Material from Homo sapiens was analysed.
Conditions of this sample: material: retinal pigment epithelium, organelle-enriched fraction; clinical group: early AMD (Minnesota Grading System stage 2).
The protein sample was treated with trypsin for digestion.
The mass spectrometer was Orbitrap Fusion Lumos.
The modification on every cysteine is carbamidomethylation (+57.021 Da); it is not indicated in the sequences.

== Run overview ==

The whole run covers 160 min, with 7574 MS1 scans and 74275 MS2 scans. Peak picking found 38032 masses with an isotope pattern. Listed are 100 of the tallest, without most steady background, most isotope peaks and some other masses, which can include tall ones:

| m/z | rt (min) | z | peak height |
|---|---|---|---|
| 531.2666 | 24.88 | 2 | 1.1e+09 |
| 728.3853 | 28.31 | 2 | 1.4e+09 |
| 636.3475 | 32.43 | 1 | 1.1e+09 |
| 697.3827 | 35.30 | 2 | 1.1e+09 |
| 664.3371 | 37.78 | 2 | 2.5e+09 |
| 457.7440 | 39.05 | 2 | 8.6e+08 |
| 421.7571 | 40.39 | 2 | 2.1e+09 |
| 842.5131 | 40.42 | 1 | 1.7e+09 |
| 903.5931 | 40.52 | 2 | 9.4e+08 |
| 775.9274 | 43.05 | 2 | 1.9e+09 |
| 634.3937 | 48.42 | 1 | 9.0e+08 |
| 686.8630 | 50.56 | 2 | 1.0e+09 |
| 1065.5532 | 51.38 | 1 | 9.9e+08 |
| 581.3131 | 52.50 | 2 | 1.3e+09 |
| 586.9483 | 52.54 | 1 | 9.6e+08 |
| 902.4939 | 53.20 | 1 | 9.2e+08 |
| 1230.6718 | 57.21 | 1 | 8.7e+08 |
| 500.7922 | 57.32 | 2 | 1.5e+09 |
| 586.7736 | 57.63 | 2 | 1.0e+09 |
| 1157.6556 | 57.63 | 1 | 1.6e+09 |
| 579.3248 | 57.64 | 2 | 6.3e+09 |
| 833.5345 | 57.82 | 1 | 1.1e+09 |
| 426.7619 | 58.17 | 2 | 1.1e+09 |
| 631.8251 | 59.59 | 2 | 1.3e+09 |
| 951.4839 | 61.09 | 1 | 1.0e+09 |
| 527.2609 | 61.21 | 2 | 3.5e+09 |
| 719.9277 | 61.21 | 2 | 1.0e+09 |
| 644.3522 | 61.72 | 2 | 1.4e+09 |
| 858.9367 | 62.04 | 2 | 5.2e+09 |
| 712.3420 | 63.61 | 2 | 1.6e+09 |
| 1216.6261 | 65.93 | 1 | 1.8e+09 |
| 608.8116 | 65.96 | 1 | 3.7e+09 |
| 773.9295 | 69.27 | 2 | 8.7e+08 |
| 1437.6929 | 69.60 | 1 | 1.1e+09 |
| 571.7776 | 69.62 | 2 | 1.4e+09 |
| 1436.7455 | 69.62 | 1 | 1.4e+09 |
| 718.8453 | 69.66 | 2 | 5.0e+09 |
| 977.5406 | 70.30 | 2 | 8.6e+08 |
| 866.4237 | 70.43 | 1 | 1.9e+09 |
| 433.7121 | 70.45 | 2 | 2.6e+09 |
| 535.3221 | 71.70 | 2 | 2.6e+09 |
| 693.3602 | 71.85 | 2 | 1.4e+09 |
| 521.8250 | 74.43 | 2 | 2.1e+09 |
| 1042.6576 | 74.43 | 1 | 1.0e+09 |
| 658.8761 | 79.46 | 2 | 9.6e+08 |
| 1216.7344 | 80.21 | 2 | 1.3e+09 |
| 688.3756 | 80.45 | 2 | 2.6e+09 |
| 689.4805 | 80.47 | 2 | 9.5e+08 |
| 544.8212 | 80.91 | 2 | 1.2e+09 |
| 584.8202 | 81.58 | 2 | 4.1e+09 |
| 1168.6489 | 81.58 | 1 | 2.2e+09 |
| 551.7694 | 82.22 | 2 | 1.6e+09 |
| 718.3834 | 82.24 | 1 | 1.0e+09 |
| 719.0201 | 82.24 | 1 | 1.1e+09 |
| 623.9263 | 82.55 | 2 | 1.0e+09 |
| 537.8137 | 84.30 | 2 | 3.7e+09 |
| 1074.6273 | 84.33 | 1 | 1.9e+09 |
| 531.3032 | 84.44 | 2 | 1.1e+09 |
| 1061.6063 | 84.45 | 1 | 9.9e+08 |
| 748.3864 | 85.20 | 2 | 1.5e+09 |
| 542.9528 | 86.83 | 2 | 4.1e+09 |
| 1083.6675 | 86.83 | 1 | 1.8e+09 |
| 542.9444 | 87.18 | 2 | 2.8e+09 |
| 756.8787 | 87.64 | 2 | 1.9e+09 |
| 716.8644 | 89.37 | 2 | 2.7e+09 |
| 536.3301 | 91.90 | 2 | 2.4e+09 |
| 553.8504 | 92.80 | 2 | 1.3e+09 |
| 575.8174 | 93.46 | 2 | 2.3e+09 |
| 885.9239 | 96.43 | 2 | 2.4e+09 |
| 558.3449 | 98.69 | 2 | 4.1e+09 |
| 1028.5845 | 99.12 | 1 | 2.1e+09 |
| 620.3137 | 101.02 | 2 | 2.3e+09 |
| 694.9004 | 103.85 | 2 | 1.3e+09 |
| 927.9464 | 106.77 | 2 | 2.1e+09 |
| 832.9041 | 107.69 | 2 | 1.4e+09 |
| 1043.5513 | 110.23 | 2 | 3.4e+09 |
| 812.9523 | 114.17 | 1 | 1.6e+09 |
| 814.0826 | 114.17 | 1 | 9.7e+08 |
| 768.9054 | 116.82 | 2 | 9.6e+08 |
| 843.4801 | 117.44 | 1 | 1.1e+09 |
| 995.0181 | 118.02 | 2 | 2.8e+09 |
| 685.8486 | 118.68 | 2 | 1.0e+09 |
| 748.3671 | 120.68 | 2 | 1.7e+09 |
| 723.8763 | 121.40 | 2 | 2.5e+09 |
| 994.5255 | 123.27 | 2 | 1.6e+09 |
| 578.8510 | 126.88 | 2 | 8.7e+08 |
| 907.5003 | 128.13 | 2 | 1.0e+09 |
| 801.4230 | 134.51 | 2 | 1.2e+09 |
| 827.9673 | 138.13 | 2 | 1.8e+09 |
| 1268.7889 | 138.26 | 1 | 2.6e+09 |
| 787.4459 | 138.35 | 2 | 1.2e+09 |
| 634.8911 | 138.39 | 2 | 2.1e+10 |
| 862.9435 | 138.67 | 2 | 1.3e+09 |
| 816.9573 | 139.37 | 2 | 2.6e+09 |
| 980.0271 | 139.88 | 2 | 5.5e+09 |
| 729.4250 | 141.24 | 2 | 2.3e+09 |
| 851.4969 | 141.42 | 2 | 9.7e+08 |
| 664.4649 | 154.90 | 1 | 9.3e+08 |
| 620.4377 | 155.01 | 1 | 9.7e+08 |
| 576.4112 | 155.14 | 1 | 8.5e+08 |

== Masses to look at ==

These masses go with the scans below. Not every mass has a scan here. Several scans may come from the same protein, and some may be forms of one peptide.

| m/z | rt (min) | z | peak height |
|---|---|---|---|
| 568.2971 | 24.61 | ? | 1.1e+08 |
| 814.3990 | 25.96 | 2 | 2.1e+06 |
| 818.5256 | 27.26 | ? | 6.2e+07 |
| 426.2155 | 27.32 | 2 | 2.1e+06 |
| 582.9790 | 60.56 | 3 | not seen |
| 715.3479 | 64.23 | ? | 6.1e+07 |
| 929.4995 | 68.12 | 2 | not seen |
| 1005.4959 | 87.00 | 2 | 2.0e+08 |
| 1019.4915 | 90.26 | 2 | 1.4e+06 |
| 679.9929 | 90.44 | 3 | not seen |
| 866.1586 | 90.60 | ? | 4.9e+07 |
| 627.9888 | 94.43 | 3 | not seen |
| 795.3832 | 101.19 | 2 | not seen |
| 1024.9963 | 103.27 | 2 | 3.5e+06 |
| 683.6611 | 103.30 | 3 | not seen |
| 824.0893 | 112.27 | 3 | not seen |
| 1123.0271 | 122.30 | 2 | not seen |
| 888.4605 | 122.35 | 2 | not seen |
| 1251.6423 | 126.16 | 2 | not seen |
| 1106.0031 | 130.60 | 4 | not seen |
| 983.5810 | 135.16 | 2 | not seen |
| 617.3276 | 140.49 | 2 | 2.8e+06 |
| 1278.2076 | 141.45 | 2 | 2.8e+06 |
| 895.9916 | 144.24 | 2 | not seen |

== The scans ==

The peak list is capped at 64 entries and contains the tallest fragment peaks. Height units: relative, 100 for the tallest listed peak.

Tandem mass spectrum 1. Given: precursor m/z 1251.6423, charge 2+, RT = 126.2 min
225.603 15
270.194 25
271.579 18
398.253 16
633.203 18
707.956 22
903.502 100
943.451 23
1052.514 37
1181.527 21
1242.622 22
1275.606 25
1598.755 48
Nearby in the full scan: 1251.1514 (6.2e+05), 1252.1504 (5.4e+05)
Annotated peaks: {"903.502": "y8", "1052.514": "y18²⁺", "270.194": "b2 +LR", "398.253": "b3 +Q", "1598.755": "b13", "1242.622": "precursor-NH3²⁺"}
Best match: LRQPPPCYLTAWDGSNFLPLR selected as M+1 (60%); another sequence or form (40%)

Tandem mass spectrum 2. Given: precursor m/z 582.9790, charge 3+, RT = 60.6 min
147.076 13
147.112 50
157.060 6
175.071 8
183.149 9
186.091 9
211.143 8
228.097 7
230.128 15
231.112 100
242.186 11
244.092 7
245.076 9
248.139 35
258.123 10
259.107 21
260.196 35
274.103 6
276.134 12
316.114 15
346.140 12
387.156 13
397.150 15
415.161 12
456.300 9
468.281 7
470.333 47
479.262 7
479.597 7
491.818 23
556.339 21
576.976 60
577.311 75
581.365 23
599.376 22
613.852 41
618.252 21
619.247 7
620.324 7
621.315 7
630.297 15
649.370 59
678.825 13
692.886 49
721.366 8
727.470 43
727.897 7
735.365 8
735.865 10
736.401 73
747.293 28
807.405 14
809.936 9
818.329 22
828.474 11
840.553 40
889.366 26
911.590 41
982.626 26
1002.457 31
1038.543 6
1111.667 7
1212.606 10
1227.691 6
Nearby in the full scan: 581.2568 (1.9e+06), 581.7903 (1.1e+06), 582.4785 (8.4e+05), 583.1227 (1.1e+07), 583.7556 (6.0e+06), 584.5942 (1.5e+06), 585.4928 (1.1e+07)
Annotated peaks: {"147.112": "y1 +K", "260.196": "y2 +I", "470.333": "y4 +PI", "599.376": "y5 +E", "727.470": "y6 +K", "840.553": "y7 +L", "911.590": "y8 +A", "456.300": "y8²⁺", "982.626": "y9 +A", "491.818": "y9²⁺", "1111.667": "y10 +E", "556.339": "y10²⁺", "613.852": "y11²⁺ +D", "649.370": "y12²⁺ +A", "692.886": "y13²⁺ +S", "736.401": "y14²⁺ +S", "809.936": "y15²⁺ +F", "276.134": "b2 +QF", "242.186": "y2-H2O", "581.365": "y5-H2O", "258.123": "b2-H2O", "259.107": "b2-NH3", "346.140": "b3-NH3", "618.252": "b6-H2O", "747.293": "b7-H2O", "818.329": "b8-H2O", "889.366": "b9-H2O", "1002.457": "b10-H2O", "630.297": "b12-H2O²⁺", "678.825": "b13-H2O²⁺", "735.365": "b14-H2O²⁺", "735.865": "b14-NH3²⁺", "248.139": "a2", "576.976": "precursor-H2O³⁺", "147.076": "int SS-CO", "157.060": "int SS-H2O", "175.071": "int SS", "183.149": "int PI-CO", "211.143": "int PI", "245.076": "int DE", "274.103": "int SAD", "316.114": "int ADE", "468.281": "int LKEP", "577.311": "precursor-H2O³⁺+i"}
Best match: QFSSADEAALKEPIIK (99%)

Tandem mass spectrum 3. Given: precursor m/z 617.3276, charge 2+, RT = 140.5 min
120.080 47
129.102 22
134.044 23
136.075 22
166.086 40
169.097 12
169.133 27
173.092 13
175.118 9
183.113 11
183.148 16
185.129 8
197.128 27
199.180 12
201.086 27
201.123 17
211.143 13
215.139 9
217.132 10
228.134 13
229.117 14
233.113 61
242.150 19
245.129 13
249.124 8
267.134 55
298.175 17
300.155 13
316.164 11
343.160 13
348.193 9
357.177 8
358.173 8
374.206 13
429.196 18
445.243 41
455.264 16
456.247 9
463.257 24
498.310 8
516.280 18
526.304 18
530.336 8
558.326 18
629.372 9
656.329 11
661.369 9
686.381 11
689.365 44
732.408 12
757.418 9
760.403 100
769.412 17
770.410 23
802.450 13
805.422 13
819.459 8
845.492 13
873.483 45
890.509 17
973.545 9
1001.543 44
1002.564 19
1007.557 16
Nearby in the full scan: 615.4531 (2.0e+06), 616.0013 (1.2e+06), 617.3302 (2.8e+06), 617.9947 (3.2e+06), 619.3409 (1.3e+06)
Annotated peaks: {"134.044": "y1 +D", "233.113": "y2 +V", "169.097": "b2 +AP", "316.164": "b3 +F", "526.304": "b5 +PL", "689.365": "b6 +Y", "760.403": "b7 +A", "873.483": "b8 +L", "1001.543": "b9 +Q", "343.160": "y3-H2O", "456.247": "y4-H2O", "498.310": "a5", "661.369": "a6", "732.408": "a7", "845.492": "a8", "973.545": "a9", "348.193": "int LYA", "374.206": "int PLY", "445.243": "int PLYA", "455.264": "int PFPL", "558.326": "int PLYAL", "686.381": "int PLYALQ", "120.080": "F immonium", "136.075": "Y immonium"}
Best match: APFPLYALQVD (99%)

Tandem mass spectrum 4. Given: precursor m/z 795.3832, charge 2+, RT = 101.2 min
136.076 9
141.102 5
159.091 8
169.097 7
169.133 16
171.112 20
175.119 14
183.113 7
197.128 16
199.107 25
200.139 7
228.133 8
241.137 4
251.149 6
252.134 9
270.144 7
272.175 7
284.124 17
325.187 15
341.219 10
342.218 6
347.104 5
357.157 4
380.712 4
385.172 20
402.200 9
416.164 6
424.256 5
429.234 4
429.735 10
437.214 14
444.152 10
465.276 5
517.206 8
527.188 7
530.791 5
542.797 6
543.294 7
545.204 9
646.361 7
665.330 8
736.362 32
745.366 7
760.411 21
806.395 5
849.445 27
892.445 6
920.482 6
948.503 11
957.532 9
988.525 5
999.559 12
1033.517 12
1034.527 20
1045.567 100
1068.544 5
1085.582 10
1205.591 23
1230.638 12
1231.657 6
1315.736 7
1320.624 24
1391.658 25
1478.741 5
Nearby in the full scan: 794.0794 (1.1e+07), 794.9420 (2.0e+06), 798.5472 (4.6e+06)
Annotated peaks: {"175.119": "y1 +R", "437.214": "y3 +S[Formyl]F", "665.330": "y5 +ID", "736.362": "y6 +A", "849.445": "y7 +I", "948.503": "y8 +V", "1045.567": "y9 +P", "1205.591": "y10 +C", "1320.624": "y11 +D", "1391.658": "y12 +A", "199.107": "b2 +TP", "270.144": "b3 +A", "385.172": "b4 +D", "545.204": "b5 +C", "252.134": "b3-H2O", "527.188": "b5-H2O", "171.112": "a2", "517.206": "a5", "141.102": "int PA-CO", "169.097": "int PA", "169.133": "int PV-CO", "197.128": "int PV", "284.124": "int PAD", "347.104": "int ADC", "357.157": "int CPV", "444.152": "int PADC"}
Best match: TPADCPVIAIDS[Formyl]FR (90%)

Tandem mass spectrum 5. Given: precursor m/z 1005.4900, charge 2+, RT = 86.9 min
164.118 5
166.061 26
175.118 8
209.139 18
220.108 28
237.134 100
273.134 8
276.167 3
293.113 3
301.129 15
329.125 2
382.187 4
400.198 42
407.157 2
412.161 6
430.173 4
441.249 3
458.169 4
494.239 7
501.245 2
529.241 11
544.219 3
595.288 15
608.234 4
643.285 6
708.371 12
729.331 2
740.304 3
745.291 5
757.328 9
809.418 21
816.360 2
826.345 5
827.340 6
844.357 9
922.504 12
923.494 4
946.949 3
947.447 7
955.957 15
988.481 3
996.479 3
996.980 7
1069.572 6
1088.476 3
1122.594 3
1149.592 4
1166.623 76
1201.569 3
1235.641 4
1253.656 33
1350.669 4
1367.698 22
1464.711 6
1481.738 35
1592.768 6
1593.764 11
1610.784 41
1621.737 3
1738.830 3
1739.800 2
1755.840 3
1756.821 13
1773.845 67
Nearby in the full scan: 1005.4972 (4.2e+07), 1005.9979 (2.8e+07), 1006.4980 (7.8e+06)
Annotated peaks: {"175.118": "y1 +R", "276.167": "y2 +T", "494.239": "y4 +SM", "595.288": "y5 +T", "708.371": "y6 +I", "809.418": "y7 +T", "922.504": "y8 +L", "1069.572": "y9 +F", "1166.623": "y10 +P", "1253.656": "y11 +S", "1367.698": "y12 +N", "1481.738": "y13 +N", "1610.784": "y14 +E", "1773.845": "y15 +Y", "955.957": "y16²⁺ +H", "237.134": "b2 +VH", "400.198": "b3 +Y", "529.241": "b4 +E", "643.285": "b5 +N", "757.328": "b6 +N", "844.357": "b7 +S", "1088.476": "b9 +PF", "1201.569": "b10 +L", "1149.592": "y10-NH3", "1235.641": "y11-H2O", "1350.669": "y12-NH3", "1464.711": "y13-NH3", "1592.768": "y14-H2O", "1593.764": "y14-NH3", "1755.840": "y15-H2O", "1756.821": "y15-NH3", "946.949": "y16-H2O²⁺", "947.447": "y16-NH3²⁺", "382.187": "b3-H2O", "740.304": "b6-NH3", "826.345": "b7-H2O", "827.340": "b7-NH3", "209.139": "a2", "501.245": "a4", "729.331": "a6", "816.360": "a7", "996.479": "precursor-H2O²⁺", "996.980": "precursor-NH3²⁺", "273.134": "int HY-CO", "293.113": "int YE", "301.129": "int HY", "407.157": "int YEN", "412.161": "int HYE-H2O", "430.173": "int HYE", "544.219": "int HYEN"}
Best match: VHYENNSPFLTITSMTR (99%)

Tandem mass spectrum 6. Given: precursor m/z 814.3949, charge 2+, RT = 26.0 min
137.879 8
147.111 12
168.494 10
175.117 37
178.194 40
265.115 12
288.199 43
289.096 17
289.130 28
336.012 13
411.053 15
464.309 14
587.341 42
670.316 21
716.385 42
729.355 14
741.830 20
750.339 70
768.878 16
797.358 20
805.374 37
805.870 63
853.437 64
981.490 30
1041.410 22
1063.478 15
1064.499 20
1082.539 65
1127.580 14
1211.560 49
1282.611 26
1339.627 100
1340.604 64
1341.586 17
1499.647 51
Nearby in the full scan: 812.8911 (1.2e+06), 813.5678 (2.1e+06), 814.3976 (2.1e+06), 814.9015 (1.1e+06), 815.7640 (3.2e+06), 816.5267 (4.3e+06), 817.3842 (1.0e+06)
Annotated peaks: {"175.117": "y1 +R", "288.199": "y2 +L", "587.341": "y5 +GLE", "716.385": "y6 +E", "853.437": "y7 +H", "981.490": "y8 +Q", "1082.539": "y9 +T", "1282.611": "y11 +AE", "1339.627": "y12 +G", "670.316": "y12²⁺", "1499.647": "y13 +C", "750.339": "y13²⁺", "289.130": "b2 +KC", "1041.410": "b9", "741.830": "y13-NH3²⁺", "805.374": "precursor-H2O²⁺", "805.870": "precursor-NH3²⁺"}
Best match: KCGAETQHEGLELR (99%)

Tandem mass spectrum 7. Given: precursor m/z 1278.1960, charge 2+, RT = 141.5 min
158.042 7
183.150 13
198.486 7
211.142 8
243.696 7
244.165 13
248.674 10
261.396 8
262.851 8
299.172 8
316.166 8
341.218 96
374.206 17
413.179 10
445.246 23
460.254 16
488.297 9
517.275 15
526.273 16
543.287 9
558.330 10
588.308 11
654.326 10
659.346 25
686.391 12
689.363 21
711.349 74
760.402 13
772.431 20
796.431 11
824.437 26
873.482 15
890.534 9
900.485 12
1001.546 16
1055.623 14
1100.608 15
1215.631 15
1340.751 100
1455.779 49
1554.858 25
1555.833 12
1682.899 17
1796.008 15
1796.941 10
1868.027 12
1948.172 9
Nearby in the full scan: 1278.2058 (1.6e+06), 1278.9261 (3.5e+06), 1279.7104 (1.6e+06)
Compared with scan 3, the neutral mass is about 1321.74 Da heavier. Recurring here: scan 3's b3, b6, b7, b8 and b9. Shifted by that mass: scan 3's y1 to 1455.779 (y17 here), y2 to 1554.858 (y18 here).
Annotated peaks: {"460.254": "y6", "517.275": "y7 +G", "588.308": "y8 +A", "659.346": "y9 +A", "772.431": "y10 +I", "1055.623": "y13 +GLL", "1340.751": "y16 +PST", "1455.779": "y17 +D", "1554.858": "y18 +V", "1682.899": "y19 +Q", "1796.008": "y20 +L", "316.166": "b3 +APF", "689.363": "b6 +PLY", "760.402": "b7 +A", "873.482": "b8 +L", "1001.546": "b9 +Q", "1100.608": "b10 +V", "1215.631": "b11 +D", "183.150": "int PL-CO", "211.142": "int PL", "341.218": "int LQV", "374.206": "int PLY", "445.246": "int PLYA", "558.330": "int PLYAL", "686.391": "int PLYALQ"}
Best match: APFPLYALQVDPSTGLLIAAGGGGAAK (99%)

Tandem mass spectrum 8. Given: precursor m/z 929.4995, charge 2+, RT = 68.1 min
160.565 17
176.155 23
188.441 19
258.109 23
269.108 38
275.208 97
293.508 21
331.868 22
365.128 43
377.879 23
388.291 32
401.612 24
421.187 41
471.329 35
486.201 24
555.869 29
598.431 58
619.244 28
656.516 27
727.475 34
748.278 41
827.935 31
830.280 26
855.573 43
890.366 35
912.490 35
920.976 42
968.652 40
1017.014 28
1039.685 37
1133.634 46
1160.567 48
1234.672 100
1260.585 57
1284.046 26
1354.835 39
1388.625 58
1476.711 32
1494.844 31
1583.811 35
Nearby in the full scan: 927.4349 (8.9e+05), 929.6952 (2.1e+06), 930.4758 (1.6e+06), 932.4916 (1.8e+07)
Annotated peaks: {"275.208": "y2 +KK", "388.291": "y3 +I", "598.431": "y5 +PI", "727.475": "y6 +E", "855.573": "y7 +K", "968.652": "y8 +L", "1039.685": "y9 +A", "555.869": "y10²⁺ +A", "619.244": "b6", "748.278": "b7 +E", "890.366": "b9 +AA", "1260.585": "b12 +LKE", "1583.811": "b15 +PII", "1494.844": "y14-H2O", "486.201": "b5-H2O", "920.976": "precursor-NH3²⁺"}
Best match: [Gln->pyro-Glu]-QFSSADEAALKEPIIKK (99%)
Further peaks fit a co-eluting peptide: GFCFITFKEEEPVKK (2+), giving b3 365.128, y4 471.329, y10 1234.672, b11 1388.625

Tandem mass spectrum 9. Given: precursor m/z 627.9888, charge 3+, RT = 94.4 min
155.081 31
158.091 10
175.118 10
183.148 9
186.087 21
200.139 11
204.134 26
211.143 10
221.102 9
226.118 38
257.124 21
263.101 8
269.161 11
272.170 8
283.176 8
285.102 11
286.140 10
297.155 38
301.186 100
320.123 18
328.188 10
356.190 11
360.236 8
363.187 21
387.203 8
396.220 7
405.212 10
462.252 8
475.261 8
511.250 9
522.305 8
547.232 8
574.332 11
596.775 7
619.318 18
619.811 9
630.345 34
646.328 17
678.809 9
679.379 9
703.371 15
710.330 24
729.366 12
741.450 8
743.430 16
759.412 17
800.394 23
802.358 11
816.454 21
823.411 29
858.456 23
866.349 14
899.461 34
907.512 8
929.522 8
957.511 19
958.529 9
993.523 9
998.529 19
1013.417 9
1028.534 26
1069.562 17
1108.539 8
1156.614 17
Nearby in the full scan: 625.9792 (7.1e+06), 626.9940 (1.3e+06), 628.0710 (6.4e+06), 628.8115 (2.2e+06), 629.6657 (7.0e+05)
Annotated peaks: {"204.134": "y2 +GK", "301.186": "y3 +P", "741.450": "y7", "285.102": "b2 +HM[Oxidation]", "547.232": "b4 +YV", "866.349": "b7 +FGD", "1013.417": "b8 +F", "283.176": "y3-H2O", "221.102": "b2-CH4SO"}
Best match: HM[Oxidation]YVFGDFKDVLIPGK (90%)

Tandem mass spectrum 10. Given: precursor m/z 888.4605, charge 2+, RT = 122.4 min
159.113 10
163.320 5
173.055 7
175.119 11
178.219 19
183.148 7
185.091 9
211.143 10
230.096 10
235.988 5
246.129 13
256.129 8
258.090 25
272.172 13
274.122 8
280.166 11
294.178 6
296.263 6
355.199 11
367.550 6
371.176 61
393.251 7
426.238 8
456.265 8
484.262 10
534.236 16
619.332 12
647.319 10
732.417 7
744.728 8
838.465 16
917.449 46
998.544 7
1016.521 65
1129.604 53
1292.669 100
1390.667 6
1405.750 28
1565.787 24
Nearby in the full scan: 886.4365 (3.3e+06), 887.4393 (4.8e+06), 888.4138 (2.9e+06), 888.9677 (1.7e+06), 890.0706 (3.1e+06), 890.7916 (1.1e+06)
Annotated peaks: {"175.119": "y1 +R", "272.172": "y2 +P", "917.449": "y9", "1016.521": "y10 +V", "1129.604": "y11 +L", "1292.669": "y12 +Y", "1405.750": "y13 +I", "1565.787": "y14 +C", "211.143": "b2 +LP", "371.176": "b3 +C", "484.262": "b4 +I", "647.319": "b5 +Y", "183.148": "a2", "456.265": "a4", "619.332": "a5", "230.096": "int PC-CO", "246.129": "int CI-CO", "258.090": "int PC", "274.122": "int CI", "534.236": "int PCIY"}
Best match: LPCIYLVD[Dehydrated]SGGAYLPR (65%); LPCIYLVDS[Dehydrated]GGAYLPR (15%); another sequence or form (20%)
The site of the modification is ambiguous.

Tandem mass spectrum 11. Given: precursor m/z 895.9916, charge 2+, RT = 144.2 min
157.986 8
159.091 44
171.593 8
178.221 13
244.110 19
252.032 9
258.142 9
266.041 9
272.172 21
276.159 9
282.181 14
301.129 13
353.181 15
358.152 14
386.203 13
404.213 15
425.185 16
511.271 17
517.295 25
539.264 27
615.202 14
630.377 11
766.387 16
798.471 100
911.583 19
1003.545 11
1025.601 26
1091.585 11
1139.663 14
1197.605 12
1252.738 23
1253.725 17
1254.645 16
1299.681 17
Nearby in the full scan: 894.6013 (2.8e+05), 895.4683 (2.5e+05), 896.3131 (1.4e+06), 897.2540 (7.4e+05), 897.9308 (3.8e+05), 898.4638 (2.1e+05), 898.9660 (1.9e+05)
Annotated peaks: {"276.159": "y2 +EK", "404.213": "y3 +Q", "517.295": "y4 +L", "630.377": "y5 +L", "798.471": "y7 +PA", "1025.601": "y9 +NI", "1252.738": "y11 +NI", "353.181": "b4", "539.264": "b5 +W", "766.387": "b7 +NI", "258.142": "y2-H2O", "386.203": "y3-H2O", "244.110": "int GW", "282.181": "int IPA", "301.129": "int WN", "358.152": "int GWN", "159.091": "W immonium"}
Best match: [Gln->pyro-Glu]-QAIGWNINIPALLQEK (99%)

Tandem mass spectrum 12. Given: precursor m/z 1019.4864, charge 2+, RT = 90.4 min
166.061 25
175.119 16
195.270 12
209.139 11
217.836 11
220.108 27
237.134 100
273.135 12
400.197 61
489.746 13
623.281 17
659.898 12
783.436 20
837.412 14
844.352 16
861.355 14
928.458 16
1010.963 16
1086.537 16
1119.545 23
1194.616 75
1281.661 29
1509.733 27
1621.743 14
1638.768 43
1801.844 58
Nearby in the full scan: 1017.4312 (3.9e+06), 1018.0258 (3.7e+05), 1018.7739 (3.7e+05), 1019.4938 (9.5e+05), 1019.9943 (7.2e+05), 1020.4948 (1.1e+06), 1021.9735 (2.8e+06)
Annotated peaks: {"175.119": "y1 +R", "623.281": "y5", "837.412": "y7 +TI", "1194.616": "y10 +PFL", "1509.733": "y13 +NNS", "1638.768": "y14 +E", "1801.844": "y15 +Y", "237.134": "b2 +VH", "400.197": "b3 +Y", "844.352": "b7", "1621.743": "y14-NH3", "209.139": "a2"}
Best match: VHYENNSPFLTITS[Formyl]MTR (45%); VHYENNSPFLTIT[Formyl]SMTR (20%); VHYENNSPFLTITSMT[Formyl]R (20%)
The site of the modification is ambiguous.

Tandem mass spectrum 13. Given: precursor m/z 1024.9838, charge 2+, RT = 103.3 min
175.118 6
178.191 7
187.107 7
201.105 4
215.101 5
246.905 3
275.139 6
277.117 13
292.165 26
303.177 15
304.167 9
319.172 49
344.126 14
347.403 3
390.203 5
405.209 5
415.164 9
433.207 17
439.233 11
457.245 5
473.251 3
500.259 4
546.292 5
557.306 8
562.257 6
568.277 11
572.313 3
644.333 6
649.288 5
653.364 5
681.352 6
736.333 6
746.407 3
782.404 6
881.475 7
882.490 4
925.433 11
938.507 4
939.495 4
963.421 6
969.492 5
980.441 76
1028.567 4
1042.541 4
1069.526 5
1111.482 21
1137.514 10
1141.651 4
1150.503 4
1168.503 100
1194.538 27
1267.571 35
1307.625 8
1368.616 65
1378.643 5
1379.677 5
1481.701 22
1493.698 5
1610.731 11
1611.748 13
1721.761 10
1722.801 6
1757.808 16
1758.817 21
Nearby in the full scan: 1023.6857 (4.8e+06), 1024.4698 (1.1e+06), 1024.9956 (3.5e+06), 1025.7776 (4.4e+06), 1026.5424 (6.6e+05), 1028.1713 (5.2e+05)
Annotated peaks: {"175.118": "y1 +R", "319.172": "y3 +GS", "562.257": "y6 +GAD", "649.288": "y7 +S", "980.441": "y10 +PFS", "1111.482": "y11 +M", "1168.503": "y12 +G", "1267.571": "y13 +V", "1368.616": "y14 +T", "1481.701": "y15 +I", "1610.731": "y16 +E", "1757.808": "y17 +F", "292.165": "b2 +YK", "439.233": "b3 +F", "568.277": "b4 +E", "681.352": "b5 +I", "782.404": "b6 +T", "881.475": "b7 +V", "1069.526": "b9 +GM", "963.421": "y10-NH3", "275.139": "b2-NH3", "653.364": "a5", "277.117": "int FE", "390.203": "int FEI", "405.209": "int KFE", "1611.748": "y16+i", "1758.817": "y17+i"}
Best match: YKFEITVGMPFSSGADGSR (99%)

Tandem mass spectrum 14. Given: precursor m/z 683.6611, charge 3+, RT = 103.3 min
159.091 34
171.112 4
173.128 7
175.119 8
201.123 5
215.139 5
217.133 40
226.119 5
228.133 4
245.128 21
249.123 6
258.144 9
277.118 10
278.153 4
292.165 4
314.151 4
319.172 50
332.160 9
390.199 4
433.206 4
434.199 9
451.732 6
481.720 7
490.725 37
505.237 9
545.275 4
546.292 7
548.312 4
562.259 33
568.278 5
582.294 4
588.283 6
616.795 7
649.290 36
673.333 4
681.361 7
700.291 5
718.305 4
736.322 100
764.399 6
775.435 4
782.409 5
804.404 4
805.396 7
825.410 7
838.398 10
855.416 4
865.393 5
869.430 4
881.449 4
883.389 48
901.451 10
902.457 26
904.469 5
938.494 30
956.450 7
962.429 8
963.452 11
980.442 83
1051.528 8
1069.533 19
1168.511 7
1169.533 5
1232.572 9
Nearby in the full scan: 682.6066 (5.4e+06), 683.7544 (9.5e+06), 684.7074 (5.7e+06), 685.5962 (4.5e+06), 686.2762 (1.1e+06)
The same neutral mass as scan 13, at another charge and at about the same time. Recurring here: scan 13's b6, b9, y1, y3, y6, y7, y10 and y12.
Annotated peaks: {"175.119": "y1 +R", "319.172": "y3 +GS", "434.199": "y4 +D", "505.237": "y5 +A", "562.259": "y6 +G", "649.290": "y7 +S", "736.322": "y8 +S", "883.389": "y9 +F", "980.442": "y10 +P", "490.725": "y10²⁺", "1168.511": "y12 +GM", "292.165": "b2 +YK", "568.278": "b4 +FE", "681.361": "b5 +I", "782.409": "b6 +T", "938.494": "b8 +VG", "1069.533": "b9 +M", "718.305": "y8-H2O", "962.429": "y10-H2O", "481.720": "y10-H2O²⁺", "764.399": "b6-H2O", "1051.528": "b9-H2O", "173.128": "int TV-CO", "201.123": "int TV", "215.139": "int IT", "217.133": "int PF-CO", "245.128": "int PF", "249.123": "int FE-CO", "258.144": "int TVG", "277.118": "int FE", "314.151": "int PFS-H2O", "332.160": "int PFS"}
Best match: YKFEITVGMPFSSGADGSR (99%)

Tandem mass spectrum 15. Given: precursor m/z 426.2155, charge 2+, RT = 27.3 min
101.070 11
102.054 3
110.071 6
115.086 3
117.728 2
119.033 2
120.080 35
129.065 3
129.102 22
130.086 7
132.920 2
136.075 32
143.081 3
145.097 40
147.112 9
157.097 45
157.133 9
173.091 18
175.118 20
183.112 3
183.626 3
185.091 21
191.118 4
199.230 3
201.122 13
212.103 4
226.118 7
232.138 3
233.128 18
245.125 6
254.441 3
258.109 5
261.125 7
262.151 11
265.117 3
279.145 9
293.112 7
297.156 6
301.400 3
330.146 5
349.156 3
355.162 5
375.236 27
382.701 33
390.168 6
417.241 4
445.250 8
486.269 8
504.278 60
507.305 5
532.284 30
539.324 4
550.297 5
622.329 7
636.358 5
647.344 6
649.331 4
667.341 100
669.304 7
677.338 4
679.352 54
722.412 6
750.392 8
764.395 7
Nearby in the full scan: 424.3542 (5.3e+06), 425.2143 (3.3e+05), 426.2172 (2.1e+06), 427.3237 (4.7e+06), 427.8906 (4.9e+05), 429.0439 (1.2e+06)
Annotated peaks: {"175.118": "y1 +R", "262.151": "y2 +S", "375.236": "y3 +I", "504.278": "y4 +E", "667.341": "y5 +Y", "764.395": "y6 +P", "382.701": "y6²⁺", "185.091": "b2 +SP", "245.125": "y2-NH3", "486.269": "y4-H2O", "649.331": "y5-H2O", "330.146": "b3-H2O", "157.097": "a2", "183.112": "int IS-H2O", "201.122": "int IS", "233.128": "int PY-CO", "261.125": "int PY", "265.117": "int YE-CO", "293.112": "int YE", "390.168": "int PYE", "102.054": "E immonium", "136.075": "Y immonium"}
Best match: SPYEISR (99%)

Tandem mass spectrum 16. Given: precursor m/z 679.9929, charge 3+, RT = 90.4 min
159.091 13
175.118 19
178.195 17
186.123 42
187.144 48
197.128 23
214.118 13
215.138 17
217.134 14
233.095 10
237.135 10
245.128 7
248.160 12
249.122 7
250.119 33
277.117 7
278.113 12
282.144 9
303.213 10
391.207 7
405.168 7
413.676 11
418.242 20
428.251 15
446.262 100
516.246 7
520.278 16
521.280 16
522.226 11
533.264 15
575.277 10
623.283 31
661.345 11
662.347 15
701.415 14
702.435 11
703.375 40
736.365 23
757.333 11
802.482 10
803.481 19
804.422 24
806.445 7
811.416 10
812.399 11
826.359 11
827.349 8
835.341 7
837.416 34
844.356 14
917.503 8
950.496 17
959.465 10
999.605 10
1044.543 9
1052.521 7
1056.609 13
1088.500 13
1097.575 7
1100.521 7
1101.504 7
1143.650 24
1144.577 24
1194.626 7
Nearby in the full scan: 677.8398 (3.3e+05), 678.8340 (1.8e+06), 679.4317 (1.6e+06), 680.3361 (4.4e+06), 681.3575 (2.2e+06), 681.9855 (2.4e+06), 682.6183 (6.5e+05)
Compared with scan 5, the neutral mass is about 27.99 Da heavier. Recurring here: that scan's b2, b6, b7, b9 and y1. Shifted by that mass: scan 5's y4 to 522.226, y5 to 623.283, y6 to 736.365, y7 to 837.416, y8 to 950.496.
Annotated peaks: {"175.118": "y1 +R", "522.226": "y4 +S[Formyl]MT", "623.283": "y5 +T", "736.365": "y6 +I", "837.416": "y7 +T", "950.496": "y8 +L", "1097.575": "y9 +F", "1194.626": "y10 +P", "237.135": "b2 +VH", "757.333": "b6", "844.356": "b7 +S", "1088.500": "b9 +PF", "826.359": "b7-H2O", "413.676": "b7-H2O²⁺"}
Best match: VHYENNSPFLTITS[Formyl]MTR (60%); VHYENNSPFLTITSMT[Formyl]R (25%); another sequence or form (15%)
The site of the modification is ambiguous.

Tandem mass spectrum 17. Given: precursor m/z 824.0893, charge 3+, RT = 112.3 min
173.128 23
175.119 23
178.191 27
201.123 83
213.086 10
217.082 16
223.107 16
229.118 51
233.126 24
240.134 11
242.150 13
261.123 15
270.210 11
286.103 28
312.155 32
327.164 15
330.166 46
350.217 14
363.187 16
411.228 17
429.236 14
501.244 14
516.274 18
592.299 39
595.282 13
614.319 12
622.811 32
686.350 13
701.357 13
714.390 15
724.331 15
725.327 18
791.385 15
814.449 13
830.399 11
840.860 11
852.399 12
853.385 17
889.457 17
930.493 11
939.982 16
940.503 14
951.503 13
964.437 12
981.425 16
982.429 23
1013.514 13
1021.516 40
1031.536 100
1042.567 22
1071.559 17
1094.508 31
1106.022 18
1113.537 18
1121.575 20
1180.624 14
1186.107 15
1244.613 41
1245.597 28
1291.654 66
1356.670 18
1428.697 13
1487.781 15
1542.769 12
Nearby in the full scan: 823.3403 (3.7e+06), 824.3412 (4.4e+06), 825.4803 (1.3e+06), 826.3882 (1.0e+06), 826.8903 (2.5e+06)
Annotated peaks: {"363.187": "y3 +SEK", "1031.536": "y9", "516.274": "y9²⁺", "1291.654": "y11 +PY", "1428.697": "y12 +H", "889.457": "y15²⁺ +HVL", "1021.516": "y17²⁺ +YT", "1121.575": "y19²⁺ +TV", "1186.107": "y20²⁺ +E", "229.118": "b2 +VE", "330.166": "b3 +T", "429.236": "b4 +V", "592.299": "b5 +Y", "830.399": "b7 +TH", "1042.567": "b9 +VL", "939.982": "b16²⁺", "1013.514": "y9-H2O", "312.155": "b3-H2O", "411.228": "b4-H2O", "201.123": "a2", "217.082": "int SE", "233.126": "int PY-CO", "242.150": "int QI", "261.123": "int PY", "327.164": "int PTQ", "350.217": "int HVL", "501.244": "int VYTH"}
Best match: VETVYTHVLHPYPTQITQSEK (99%)

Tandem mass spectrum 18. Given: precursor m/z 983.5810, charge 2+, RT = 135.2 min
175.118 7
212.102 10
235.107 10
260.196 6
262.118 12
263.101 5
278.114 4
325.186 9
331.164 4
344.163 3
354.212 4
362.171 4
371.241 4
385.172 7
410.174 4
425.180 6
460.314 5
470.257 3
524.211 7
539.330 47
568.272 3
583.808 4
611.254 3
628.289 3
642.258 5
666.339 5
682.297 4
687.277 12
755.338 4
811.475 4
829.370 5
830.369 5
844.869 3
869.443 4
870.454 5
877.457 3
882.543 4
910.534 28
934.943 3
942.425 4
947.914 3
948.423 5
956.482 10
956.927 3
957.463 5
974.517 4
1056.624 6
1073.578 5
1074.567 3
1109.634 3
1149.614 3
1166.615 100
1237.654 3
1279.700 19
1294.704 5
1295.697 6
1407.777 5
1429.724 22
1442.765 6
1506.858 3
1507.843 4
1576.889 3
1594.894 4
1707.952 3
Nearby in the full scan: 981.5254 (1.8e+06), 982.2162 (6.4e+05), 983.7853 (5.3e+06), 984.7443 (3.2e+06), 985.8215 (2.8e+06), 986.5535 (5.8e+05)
Annotated peaks: {"260.196": "y2 +LK", "460.314": "y4 +SI", "1056.624": "y10", "811.475": "b7", "910.534": "b8 +V", "1237.654": "b11 +PTE", "1294.704": "b12 +G", "1407.777": "b13 +L", "1506.858": "b14 +V", "1576.889": "b15-NH3", "371.241": "a3", "882.543": "a8", "1295.697": "b12+i"}
Best match: RIEIAEVVPTEGLVSILK (90%)

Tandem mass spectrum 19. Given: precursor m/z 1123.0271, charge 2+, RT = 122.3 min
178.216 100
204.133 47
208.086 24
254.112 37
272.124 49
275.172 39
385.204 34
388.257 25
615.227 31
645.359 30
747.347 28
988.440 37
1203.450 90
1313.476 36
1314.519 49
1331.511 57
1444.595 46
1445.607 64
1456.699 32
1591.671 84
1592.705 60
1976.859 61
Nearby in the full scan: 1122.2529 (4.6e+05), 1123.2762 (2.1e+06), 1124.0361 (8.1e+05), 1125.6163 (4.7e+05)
Annotated peaks: {"204.133": "y2 +GK", "275.172": "y3 +A", "388.257": "y4 +L", "747.347": "y7 +DDE", "1203.450": "y11", "1331.511": "y12 +Q", "1444.595": "y13 +L", "1591.671": "y14 +F", "988.440": "y18²⁺", "254.112": "int PSS-H2O", "272.124": "int PSS", "385.204": "int IPSS", "645.359": "int PSSLFL", "1445.607": "y13+i"}
Best match: GVIPSSLFLQD[Dehydrated]DEDDDELAGK (10%); GVIPSSLFLQDD[Dehydrated]EDDDELAGK (10%); GVIPSSLFLQDDED[Dehydrated]DDELAGK (10%); another sequence or form (70%)
The site of the modification is ambiguous.

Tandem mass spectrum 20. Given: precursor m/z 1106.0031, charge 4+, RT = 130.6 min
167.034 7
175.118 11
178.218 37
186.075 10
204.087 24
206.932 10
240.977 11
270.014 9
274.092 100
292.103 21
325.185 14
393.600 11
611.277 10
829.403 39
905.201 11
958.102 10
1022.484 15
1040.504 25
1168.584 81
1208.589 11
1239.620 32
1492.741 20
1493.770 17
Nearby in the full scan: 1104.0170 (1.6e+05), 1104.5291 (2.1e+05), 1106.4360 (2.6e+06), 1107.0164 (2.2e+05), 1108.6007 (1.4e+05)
Annotated peaks: -
Best match: unidentified

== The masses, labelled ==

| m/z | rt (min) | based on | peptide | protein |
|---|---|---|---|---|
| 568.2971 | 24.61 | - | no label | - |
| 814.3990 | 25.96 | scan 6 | KCGAETQHEGLELR | PREB |
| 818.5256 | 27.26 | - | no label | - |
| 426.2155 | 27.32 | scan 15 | SPYEISR | RPN1 |
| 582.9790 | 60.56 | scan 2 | QFSSADEAALKEPIIK | MCCC2 |
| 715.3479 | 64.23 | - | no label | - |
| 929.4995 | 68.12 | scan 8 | [Gln->pyro-Glu]-QFSSADEAALKEPIIKK | MCCC2 |
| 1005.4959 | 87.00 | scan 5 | VHYENNSPFLTITSMTR | RPN1 |
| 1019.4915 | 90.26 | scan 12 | VHYENNSPFLTITS[Formyl]MTR (site uncertain) | RPN1 |
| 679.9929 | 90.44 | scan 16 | VHYENNSPFLTITS[Formyl]MTR (site uncertain) | RPN1 |
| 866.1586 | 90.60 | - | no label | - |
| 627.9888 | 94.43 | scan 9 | HM[Oxidation]YVFGDFKDVLIPGK | ERP44 |
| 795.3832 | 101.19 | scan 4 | TPADCPVIAIDS[Formyl]FR | ERP44 |
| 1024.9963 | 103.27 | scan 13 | YKFEITVGMPFSSGADGSR | WFS1 |
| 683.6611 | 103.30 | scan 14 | YKFEITVGMPFSSGADGSR | WFS1 |
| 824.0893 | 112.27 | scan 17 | VETVYTHVLHPYPTQITQSEK | RPN1 |
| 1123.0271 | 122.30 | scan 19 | GVIPSSLFLQD[Dehydrated]DEDDDELAGK (only a guess) | WFS1, if the peptide is right |
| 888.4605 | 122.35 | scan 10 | LPCIYLVD[Dehydrated]SGGAYLPR (site uncertain) | MCCC2 |
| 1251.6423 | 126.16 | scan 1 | LRQPPPCYLTAWDGSNFLPLR selected as M+1 (uncertain) | PREB, if the peptide is right |
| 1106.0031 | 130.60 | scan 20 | no label | - |
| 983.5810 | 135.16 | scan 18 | RIEIAEVVPTEGLVSILK | CNST |
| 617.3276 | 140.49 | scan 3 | APFPLYALQVD | PREB |
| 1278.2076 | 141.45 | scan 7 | APFPLYALQVDPSTGLLIAAGGGGAAK | PREB |
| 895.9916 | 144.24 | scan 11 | [Gln->pyro-Glu]-QAIGWNINIPALLQEK | WDR37 |

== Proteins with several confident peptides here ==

- Scans 2, 8 and 10: 3 peptides of Methylcrotonoyl-CoA carboxylase beta chain, mitochondrial (MCCC2, Q9HCC0). These scans cover residues 165-180 and 496-512 of its 563 residues.
- Scans 3, 6 and 7: 3 peptides of Guanine nucleotide-exchange factor SEC12 (PREB, Q9HCU5). These scans cover residues 12-38 and 127-140 of its 417 residues. Scan 1 may belong here too.
- Scans 4 and 9: 2 peptides of Endoplasmic reticulum resident protein 44 (ERP44, Q9BS26). These scans cover residues 314-343 of its 406 residues.
- Scans 5, 12, 15, 16 and 17: 3 peptides of Dolichyl-diphosphooligosaccharide--protein glycosyltransferase subunit 1 (RPN1, P04843). These scans cover residues 131-151, 216-232 and 385-391 of its 607 residues.